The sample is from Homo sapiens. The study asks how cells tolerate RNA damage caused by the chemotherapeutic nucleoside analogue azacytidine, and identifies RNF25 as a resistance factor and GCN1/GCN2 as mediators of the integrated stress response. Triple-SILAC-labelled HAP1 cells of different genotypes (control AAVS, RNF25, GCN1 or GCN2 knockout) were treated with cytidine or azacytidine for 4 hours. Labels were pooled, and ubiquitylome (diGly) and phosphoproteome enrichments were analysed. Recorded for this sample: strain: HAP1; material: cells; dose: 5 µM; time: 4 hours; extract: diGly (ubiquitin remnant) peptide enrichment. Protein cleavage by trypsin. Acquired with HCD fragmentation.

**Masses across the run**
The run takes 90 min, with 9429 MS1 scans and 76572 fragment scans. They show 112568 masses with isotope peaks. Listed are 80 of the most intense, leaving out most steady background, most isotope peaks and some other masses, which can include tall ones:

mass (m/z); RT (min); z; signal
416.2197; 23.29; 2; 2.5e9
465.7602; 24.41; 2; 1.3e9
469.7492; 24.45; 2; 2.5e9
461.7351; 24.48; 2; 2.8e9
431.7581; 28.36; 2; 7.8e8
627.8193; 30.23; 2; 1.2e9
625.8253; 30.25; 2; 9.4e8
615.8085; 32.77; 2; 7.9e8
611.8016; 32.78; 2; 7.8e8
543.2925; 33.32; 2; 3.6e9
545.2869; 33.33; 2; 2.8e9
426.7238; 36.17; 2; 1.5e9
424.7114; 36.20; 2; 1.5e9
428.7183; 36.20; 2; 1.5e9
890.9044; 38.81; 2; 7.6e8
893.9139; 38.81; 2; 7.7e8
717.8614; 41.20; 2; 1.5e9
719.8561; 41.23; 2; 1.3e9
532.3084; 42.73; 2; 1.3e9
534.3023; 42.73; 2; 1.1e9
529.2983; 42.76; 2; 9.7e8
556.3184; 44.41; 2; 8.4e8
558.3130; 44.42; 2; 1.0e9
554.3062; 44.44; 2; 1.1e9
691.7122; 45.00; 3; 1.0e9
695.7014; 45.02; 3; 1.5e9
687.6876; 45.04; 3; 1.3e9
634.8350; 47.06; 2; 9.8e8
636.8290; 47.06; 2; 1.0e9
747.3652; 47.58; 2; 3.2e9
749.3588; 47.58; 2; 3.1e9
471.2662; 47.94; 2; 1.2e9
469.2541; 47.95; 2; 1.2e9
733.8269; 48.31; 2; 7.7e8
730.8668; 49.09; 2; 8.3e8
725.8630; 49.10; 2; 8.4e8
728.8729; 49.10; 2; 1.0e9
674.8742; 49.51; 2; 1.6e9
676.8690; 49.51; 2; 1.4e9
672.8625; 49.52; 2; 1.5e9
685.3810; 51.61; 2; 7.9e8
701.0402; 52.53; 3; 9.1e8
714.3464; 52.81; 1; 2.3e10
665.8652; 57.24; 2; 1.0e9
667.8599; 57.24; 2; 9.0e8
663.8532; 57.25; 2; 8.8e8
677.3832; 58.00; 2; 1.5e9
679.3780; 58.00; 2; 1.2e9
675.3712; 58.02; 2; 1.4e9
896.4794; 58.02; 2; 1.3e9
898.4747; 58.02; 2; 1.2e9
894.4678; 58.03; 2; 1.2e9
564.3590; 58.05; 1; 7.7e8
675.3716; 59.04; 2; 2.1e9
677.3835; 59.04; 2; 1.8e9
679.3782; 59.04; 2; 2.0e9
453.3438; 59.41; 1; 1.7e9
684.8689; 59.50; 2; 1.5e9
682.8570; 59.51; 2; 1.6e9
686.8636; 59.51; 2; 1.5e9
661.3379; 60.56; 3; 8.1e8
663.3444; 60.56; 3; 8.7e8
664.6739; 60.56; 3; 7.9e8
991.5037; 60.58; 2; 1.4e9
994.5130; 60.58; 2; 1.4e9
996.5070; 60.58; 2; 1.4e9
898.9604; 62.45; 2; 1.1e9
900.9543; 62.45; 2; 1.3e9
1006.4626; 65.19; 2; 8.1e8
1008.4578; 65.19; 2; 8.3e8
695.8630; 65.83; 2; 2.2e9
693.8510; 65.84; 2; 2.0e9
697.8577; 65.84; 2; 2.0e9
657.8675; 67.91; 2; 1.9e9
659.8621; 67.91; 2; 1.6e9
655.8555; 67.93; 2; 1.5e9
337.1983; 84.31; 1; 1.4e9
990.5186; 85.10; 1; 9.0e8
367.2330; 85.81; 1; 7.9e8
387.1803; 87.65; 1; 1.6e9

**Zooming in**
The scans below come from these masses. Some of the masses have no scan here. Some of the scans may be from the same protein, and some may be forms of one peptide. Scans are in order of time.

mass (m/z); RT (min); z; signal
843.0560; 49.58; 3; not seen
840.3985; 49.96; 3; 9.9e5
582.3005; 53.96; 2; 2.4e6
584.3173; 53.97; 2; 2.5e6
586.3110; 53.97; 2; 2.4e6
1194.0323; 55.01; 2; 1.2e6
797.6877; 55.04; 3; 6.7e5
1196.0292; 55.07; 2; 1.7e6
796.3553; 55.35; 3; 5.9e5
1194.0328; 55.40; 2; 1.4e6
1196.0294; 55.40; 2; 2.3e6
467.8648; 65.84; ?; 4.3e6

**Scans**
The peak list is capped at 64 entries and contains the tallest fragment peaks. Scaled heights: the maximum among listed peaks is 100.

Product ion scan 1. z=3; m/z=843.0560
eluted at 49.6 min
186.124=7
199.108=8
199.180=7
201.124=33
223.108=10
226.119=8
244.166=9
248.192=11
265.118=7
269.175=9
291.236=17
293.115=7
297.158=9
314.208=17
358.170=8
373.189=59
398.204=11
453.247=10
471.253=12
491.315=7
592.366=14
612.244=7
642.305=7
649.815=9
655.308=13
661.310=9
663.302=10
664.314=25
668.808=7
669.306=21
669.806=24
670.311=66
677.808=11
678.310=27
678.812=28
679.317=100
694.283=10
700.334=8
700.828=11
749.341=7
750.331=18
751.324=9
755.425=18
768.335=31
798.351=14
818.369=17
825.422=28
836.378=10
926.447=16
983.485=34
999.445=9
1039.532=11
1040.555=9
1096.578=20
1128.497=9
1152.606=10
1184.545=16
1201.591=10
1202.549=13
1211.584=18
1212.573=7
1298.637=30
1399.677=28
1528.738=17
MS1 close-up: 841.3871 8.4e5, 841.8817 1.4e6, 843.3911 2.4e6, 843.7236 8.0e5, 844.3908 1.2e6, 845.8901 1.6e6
Assigned peaks:
y7 983.485
y10 1298.637
y11 1399.677
y8 1096.578
y9 1211.584
y6 755.425
y12 1528.738
b8-H2O 818.369
y2 291.236
y5 592.366
b4 398.204
b8 836.378
b10 1128.497
internal PQA 297.158
y10++ 649.815
b9 999.445
y11++ 700.334
b2 199.108
y4 491.315
b7 749.341
Best candidate: TPQASTYSYETSDLC[+125.0477]YTAEK[+8.0142]K[+8.0142] (confidence 90%)
Protein: Microtubule-associated protein 1B (MAP1B, P46821)

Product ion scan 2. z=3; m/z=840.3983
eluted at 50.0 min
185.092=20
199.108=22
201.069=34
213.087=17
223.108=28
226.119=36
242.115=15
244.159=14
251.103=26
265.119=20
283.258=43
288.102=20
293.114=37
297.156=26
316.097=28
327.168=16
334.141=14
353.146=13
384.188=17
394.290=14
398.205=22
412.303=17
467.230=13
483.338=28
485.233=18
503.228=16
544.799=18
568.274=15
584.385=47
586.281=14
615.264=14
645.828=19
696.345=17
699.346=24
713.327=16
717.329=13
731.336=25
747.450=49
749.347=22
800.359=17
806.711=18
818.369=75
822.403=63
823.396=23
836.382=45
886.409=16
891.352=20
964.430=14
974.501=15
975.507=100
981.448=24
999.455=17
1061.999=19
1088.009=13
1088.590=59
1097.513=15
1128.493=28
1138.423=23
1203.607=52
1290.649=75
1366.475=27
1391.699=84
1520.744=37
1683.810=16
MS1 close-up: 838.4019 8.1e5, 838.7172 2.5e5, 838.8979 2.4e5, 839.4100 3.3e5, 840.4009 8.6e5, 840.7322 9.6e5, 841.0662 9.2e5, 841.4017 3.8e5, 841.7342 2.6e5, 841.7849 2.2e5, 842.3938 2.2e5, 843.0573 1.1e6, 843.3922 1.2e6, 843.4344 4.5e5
Compared with scan 1, the neutral mass is about 7.97 Da lighter. Recurring here: that scan's b2, b4, b7, b8, b9 and b10. Shifted by that mass: scan 1's y2 to 283.258, y4 to 483.338, y5 to 584.385, y6 to 747.450, y7 to 975.507.
Assigned peaks:
y7 975.507
y11 1391.699
y10 1290.649
b8-H2O 818.369
y8 1088.590
y9 1203.607
y6 747.450
y5 584.385
b8 836.382
y2 283.258
y12 1520.744
internal YE 293.114
internal PQ 226.119
internal YS-CO 223.108
b10 1128.493
y4 483.338
internal PQA 297.156
internal YS 251.103
b7-H2O 731.336
b4 398.205
b7 749.347
b2 199.108
internal TY 265.119
y10++ 645.828
y8++ 544.799
b5 485.233
y20+++ 806.711
y11++ 696.345
internal PQAS 384.188
b9 999.455
y3 412.303
y13 1683.810
b3 327.168
b6-H2O 568.274
b6 586.281
y3-H2O 394.290
b5-H2O 467.230
y18-H2O++ 1088.009
Best candidate: TPQASTYSYETSDLC[+125.0477]YTAEK[+4.0251]K[+4.0251] (confidence 75%) or PTQASTYSYETSDLC[+125.0477]YTAEK[+4.0251]K[+4.0251] (confidence 15%)
Protein: Microtubule-associated protein 1B (MAP1B, P46821), if the peptide is right

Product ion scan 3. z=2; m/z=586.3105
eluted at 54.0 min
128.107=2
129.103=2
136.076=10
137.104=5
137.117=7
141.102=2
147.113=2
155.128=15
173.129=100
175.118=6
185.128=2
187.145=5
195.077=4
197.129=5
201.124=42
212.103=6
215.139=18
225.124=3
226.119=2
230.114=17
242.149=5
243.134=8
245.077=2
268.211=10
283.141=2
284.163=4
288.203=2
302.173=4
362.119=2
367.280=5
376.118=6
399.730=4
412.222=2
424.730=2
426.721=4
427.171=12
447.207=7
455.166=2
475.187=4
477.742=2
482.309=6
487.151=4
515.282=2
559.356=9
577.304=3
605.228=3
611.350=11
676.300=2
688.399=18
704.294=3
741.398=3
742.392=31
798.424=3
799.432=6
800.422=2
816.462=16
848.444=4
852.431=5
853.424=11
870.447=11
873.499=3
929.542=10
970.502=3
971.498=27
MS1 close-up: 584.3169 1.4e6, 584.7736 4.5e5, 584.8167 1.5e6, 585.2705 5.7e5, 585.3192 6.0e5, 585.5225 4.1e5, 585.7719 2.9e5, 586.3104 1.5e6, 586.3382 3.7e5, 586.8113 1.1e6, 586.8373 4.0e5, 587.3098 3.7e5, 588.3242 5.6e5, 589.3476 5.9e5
Assigned peaks:
a2 173.129
b2 201.124
y6 742.392
y8 971.498
internal LT 215.139
internal TQ 230.114
y1 155.128
y7 870.447
y7-NH3 853.424
y5 611.350
y2 268.211
y1-H2O 137.117
y4 482.309
internal MED 376.118
internal TQ-H2O 212.103
y3 367.280
internal LT-H2O 197.129
y7-H2O 852.431
internal LT-CO 187.145
b3 302.173
y7-H2O++ 426.721
b3-H2O 284.163
internal MEDV 475.187
p-H2O++ 577.304
y8-NH3++ 477.742
b4-H2O 412.222
internal ED 245.077
Best candidate: SLTQMEDVLK(+8.01) (confidence 99%)
Protein: Protein Mis18-alpha (MIS18A, Q9NYP9)

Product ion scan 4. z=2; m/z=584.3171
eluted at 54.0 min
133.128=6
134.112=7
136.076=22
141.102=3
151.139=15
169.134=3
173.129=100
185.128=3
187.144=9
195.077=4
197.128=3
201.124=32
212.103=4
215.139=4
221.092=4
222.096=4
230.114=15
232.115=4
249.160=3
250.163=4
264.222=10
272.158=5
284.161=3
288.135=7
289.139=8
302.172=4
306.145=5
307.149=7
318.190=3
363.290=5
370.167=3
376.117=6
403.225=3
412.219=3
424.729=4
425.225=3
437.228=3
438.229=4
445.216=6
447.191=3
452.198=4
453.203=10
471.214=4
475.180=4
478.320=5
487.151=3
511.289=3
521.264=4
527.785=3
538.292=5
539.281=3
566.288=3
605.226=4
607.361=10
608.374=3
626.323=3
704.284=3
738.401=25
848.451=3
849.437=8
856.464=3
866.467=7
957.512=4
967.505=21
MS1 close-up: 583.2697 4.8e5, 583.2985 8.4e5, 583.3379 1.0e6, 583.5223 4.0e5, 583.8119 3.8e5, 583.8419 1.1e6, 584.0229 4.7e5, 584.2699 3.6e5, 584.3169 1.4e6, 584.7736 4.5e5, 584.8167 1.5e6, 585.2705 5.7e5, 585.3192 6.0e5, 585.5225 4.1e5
Compared with scan 3, the neutral mass is about 3.99 Da lighter. Shared peaks include scan 3's b2 and b3. Moved by the same mass: that scan's y1 to 151.139, y2 to 264.222, y3 to 363.290, y4 to 478.320, y5 to 607.361.
Assigned peaks:
a2 173.129
b2 201.124
y6 738.401
y8 967.505
internal TQ 230.114
y1 151.139
y5 607.361
y2 264.222
internal LT-CO 187.144
y7-NH3 849.437
y1-NH3 134.112
y7 866.467
y1-H2O 133.128
internal MED 376.117
y4 478.320
y3 363.290
y7-H2O++ 424.729
internal TQ-H2O 212.103
internal LT 215.139
b3 302.172
b3-H2O 284.161
y7-H2O 848.451
b4-H2O 412.219
y7-NH3++ 425.225
internal LT-H2O 197.128
Best candidate: SLTQMEDVLK(+4.03) (confidence 99%)
Protein: Protein Mis18-alpha (MIS18A, Q9NYP9)

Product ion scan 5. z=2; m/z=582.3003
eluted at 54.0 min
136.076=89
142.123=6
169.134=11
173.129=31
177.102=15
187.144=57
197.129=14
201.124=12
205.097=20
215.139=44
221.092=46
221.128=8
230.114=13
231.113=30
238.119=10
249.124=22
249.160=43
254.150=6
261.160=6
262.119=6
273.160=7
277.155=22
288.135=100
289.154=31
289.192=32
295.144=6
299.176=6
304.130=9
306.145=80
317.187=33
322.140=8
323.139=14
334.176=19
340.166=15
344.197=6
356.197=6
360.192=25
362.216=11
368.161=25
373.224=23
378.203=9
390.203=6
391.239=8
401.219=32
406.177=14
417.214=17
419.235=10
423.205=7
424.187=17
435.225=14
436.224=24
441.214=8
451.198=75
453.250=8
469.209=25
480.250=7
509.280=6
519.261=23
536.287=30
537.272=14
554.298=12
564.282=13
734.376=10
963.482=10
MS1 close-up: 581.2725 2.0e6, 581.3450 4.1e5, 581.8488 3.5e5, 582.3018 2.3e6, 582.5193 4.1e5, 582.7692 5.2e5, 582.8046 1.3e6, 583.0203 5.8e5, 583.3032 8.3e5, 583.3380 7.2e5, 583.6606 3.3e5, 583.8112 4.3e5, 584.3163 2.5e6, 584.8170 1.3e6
Assigned peaks:
a2 173.129
b2 201.124
y6 734.376
y8 963.482
y7-NH3++ 423.205
Best candidate: SLTQMEDVLK (confidence 45%)
Protein: Protein Mis18-alpha (MIS18A, Q9NYP9), if the peptide is right

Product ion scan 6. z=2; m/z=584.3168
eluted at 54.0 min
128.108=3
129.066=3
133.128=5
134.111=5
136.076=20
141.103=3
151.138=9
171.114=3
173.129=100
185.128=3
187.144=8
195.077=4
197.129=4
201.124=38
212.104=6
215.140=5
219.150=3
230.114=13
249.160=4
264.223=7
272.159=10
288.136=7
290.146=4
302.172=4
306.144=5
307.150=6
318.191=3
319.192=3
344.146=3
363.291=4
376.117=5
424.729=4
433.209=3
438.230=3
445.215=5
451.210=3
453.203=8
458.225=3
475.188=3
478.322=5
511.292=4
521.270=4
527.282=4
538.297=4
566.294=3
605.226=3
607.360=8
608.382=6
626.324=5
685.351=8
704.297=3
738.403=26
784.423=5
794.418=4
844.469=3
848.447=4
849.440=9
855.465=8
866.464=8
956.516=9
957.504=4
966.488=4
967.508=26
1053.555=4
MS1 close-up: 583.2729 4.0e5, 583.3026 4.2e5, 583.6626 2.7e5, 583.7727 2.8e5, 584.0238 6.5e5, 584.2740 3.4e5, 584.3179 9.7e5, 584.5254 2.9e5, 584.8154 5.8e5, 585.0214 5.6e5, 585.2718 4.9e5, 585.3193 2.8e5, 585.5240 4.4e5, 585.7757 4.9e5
Same precursor as scan 4 and at about the same time. The peaks in common include scan 4's y1, y2, y3, y4, y5, y6, y7 and y8.
Assigned peaks:
a2 173.129
b2 201.124
y8 967.508
y6 738.403
internal TQ 230.114
y1 151.138
y7-NH3 849.440
internal LT-CO 187.144
y7 866.464
y5 607.360
y2 264.223
internal TQ-H2O 212.104
y1-H2O 133.128
internal LT 215.140
y4 478.322
internal MED 376.117
y1-NH3 134.111
b3 302.172
y7-H2O++ 424.729
y3 363.291
y7-H2O 848.447
internal LT-H2O 197.129
internal EDV 344.146
internal MEDV 475.188
Best candidate: SLTQMEDVLK(+4.03) (confidence 99%)
Protein: Protein Mis18-alpha (MIS18A, Q9NYP9)

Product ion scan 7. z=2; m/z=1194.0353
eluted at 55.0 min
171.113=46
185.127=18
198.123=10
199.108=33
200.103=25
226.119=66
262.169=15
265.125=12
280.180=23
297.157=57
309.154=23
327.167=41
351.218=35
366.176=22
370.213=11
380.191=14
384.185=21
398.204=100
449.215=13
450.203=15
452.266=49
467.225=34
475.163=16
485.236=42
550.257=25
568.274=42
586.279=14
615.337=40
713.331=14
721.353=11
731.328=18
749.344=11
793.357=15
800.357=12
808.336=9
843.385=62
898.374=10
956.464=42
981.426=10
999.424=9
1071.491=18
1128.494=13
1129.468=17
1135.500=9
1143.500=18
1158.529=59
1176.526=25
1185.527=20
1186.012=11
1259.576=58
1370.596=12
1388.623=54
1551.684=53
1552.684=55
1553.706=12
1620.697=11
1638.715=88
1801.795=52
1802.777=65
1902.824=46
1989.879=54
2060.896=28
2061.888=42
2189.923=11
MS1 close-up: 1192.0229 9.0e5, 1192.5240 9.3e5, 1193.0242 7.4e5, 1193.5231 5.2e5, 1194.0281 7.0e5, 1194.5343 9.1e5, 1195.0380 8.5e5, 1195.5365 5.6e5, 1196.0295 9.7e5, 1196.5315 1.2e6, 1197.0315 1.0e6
Compared with scan 1, this peptide measures about 140.09 Da lighter. Shared peaks include that scan's b2, b4, b7 and b10. Shifted by that mass: that scan's y4 to 351.218 (y3 here), y5 to 452.266 (y4 here), y7 to 843.385 (y6 here), y9 to 1071.491 (y8 here), y10 to 1158.529 (y9 here).
Assigned peaks:
b4 398.204
y13 1638.715
internal PQ 226.119
y6 843.385
y9 1158.529
y10 1259.576
internal PQA 297.157
y12 isotope 1552.684
y11 1388.623
y12 1551.684
y14 1801.795
y4 452.266
a2 171.113
y15 1902.824
b5 485.236
y7 956.464
y17 isotope 2061.888
b6-H2O 568.274
b3 327.167
y3 351.218
b5-H2O 467.225
b2 199.108
y17 2060.896
internal QA 200.103
b3-H2O 309.154
y2 280.180
internal PQAS 384.185
p-NH3++ 1185.527
y19++ 1143.500
y8 1071.491
b7-H2O 731.328
y2-H2O 262.169
b4-H2O 380.191
b6 586.279
b10 1128.494
y11-H2O 1370.596
y13-H2O 1620.697
b7 749.344
a7 721.353
internal PQ-CO 198.123
b9-H2O 981.426
Best candidate: TPQASTYSYETSDLC[+125.0477]YTAEK[+4.0251] (confidence 90%)
Protein: Microtubule-associated protein 1B (MAP1B, P46821)

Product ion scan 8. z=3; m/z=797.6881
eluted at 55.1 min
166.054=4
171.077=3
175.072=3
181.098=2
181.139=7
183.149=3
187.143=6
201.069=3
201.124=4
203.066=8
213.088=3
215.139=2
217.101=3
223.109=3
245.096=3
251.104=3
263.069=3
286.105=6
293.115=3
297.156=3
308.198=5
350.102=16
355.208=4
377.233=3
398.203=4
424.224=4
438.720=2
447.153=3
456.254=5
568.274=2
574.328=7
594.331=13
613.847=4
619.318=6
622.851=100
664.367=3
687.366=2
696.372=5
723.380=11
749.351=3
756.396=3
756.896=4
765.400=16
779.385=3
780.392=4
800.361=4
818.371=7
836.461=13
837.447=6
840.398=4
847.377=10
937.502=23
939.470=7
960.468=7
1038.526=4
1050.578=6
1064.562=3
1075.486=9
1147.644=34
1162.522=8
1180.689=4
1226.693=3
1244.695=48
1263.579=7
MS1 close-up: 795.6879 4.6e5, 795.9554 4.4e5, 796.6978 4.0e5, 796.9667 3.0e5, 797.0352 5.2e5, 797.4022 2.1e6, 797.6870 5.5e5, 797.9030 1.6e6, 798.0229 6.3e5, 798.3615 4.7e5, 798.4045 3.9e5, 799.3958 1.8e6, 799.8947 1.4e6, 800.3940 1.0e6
Against scan 1, this peptide measures about 136.10 Da lighter. Shared peaks include that scan's b4 and b7. Shifted by that mass: that scan's y4 to 355.208 (y3 here), y5 to 456.254 (y4 here), y6 to 619.318 (y5 here), y7 to 847.377 (y6 here), y8 to 960.468 (y7 here).
Assigned peaks:
y6 847.377
y8 1075.486
y9 1162.522
y10 1263.579
b8-H2O 818.371
y7 960.468
y5 619.318
y4 456.254
y3 355.208
b4 398.203
b7 749.351
b6-H2O 568.274
b2-H2O 181.098
Best candidate: TPQASTYSYETSDLC[+125.0477]YTAEK[+8.0142] (confidence 90%)
Protein: Microtubule-associated protein 1B (MAP1B, P46821)

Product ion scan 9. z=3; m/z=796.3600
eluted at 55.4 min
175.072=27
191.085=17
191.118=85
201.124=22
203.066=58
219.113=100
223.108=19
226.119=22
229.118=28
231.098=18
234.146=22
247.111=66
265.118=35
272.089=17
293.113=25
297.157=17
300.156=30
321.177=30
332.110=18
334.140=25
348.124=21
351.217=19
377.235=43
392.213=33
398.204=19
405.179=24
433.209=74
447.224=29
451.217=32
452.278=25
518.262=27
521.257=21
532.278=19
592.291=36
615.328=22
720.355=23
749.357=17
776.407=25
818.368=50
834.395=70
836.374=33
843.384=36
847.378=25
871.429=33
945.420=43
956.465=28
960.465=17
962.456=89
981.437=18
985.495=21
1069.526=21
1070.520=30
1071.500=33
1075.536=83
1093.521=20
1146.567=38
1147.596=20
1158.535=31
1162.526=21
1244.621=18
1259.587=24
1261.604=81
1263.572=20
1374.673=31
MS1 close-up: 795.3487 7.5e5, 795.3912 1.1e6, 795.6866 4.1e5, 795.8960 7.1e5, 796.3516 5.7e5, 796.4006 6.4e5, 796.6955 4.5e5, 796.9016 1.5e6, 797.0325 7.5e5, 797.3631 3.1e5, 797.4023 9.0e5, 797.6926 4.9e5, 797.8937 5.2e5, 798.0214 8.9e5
The same neutral mass as scan 7, at another charge and at about the same time. Shared peaks include that scan's b4, b7, y3, y6, y7, y8, y9 and y10.
Assigned peaks:
b8-H2O 818.368
y6 843.384
y8 1071.500
b8 836.374
y9 1158.535
y7 956.465
y10 1259.587
y5 615.328
b4 398.204
y3 351.217
b9-H2O 981.437
b7 749.357
Best candidate: TPQASTYSYETSDLC[+125.0477]YTAEK[+4.0251] (confidence 90%)
Protein: Microtubule-associated protein 1B (MAP1B, P46821)

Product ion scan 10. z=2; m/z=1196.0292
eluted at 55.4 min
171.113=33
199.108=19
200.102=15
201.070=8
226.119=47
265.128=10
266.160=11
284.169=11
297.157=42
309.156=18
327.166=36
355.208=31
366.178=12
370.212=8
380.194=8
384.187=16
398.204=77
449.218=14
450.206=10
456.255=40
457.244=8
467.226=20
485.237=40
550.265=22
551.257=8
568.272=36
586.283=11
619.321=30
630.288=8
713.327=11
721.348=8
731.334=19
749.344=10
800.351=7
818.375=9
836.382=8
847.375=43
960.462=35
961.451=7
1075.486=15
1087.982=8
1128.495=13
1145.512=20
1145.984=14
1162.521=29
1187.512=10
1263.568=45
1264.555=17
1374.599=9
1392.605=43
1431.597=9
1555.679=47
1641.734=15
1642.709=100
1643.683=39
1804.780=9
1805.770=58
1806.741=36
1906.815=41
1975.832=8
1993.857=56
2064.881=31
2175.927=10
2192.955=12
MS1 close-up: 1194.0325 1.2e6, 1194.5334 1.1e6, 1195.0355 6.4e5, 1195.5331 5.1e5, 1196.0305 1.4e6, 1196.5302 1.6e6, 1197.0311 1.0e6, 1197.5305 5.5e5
Same neutral mass as scan 8, in a different charge state and at about the same time. Shared peaks include scan 8's y3, y4, y5, y6, y7, y8, y9 and y10.
Assigned peaks:
y13 1642.709
b4 398.204
y14 1805.770
y16 1993.857
y12 1555.679
internal PQ 226.119
y10 1263.568
y11 1392.605
y6 847.375
internal PQA 297.157
y15 1906.815
y4 456.255
b5 485.237
b6-H2O 568.272
b3 327.166
y7 960.462
a2 171.113
y3 355.208
y17 2064.881
y5 619.321
y9 1162.521
b5-H2O 467.226
y19++ 1145.512
b2 199.108
b7-H2O 731.334
b3-H2O 309.156
internal PQAS 384.187
y8 1075.486
internal QA 200.102
b10 1128.495
y18 2192.955
y2-H2O 266.160
b6 586.283
y2 284.169
y18-NH3 2175.927
b7 749.344
p-NH3++ 1187.512
b13 1431.597
y11-H2O 1374.599
b8-H2O 818.375
a4 370.212
b4-H2O 380.194
b8 836.382
y16-H2O 1975.832
y18-H2O++ 1087.982
a5 457.244
Best candidate: TPQASTYSYETSDLC[+125.0477]YTAEK[+8.0142] (confidence 90%)
Protein: Microtubule-associated protein 1B (MAP1B, P46821)

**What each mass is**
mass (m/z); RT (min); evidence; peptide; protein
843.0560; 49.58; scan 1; TPQASTYSYETSDLC[+125.0477]YTAEK[+8.0142]K[+8.0142]; MAP1B
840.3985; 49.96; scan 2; TPQASTYSYETSDLC[+125.0477]YTAEK[+4.0251]K[+4.0251] (uncertain); MAP1B, if the peptide is right
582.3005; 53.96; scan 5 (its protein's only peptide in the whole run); SLTQMEDVLK (only a guess); MIS18A, if the peptide is right (rests on one peptide)
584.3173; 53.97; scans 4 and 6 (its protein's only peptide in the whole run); SLTQMEDVLK(+4.03); MIS18A (rests on one peptide)
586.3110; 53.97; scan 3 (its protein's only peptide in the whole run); SLTQMEDVLK(+8.01); MIS18A (rests on one peptide)
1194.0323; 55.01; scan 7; TPQASTYSYETSDLC[+125.0477]YTAEK[+4.0251]; MAP1B
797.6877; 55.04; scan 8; TPQASTYSYETSDLC[+125.0477]YTAEK[+8.0142]; MAP1B
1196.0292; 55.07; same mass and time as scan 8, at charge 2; TPQASTYSYETSDLC[+125.0477]YTAEK[+8.0142]; MAP1B
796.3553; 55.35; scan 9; TPQASTYSYETSDLC[+125.0477]YTAEK[+4.0251]; MAP1B
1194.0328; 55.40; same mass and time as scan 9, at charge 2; TPQASTYSYETSDLC[+125.0477]YTAEK[+4.0251]; MAP1B
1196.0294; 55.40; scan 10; TPQASTYSYETSDLC[+125.0477]YTAEK[+8.0142]; MAP1B
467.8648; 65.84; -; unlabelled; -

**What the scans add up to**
- Scans 1, 7, 8, 9 and 10: 2 peptides of Microtubule-associated protein 1B (MAP1B, P46821). These scans cover residues 2051-2071 of its 2468 residues. Scan 2 may belong here too.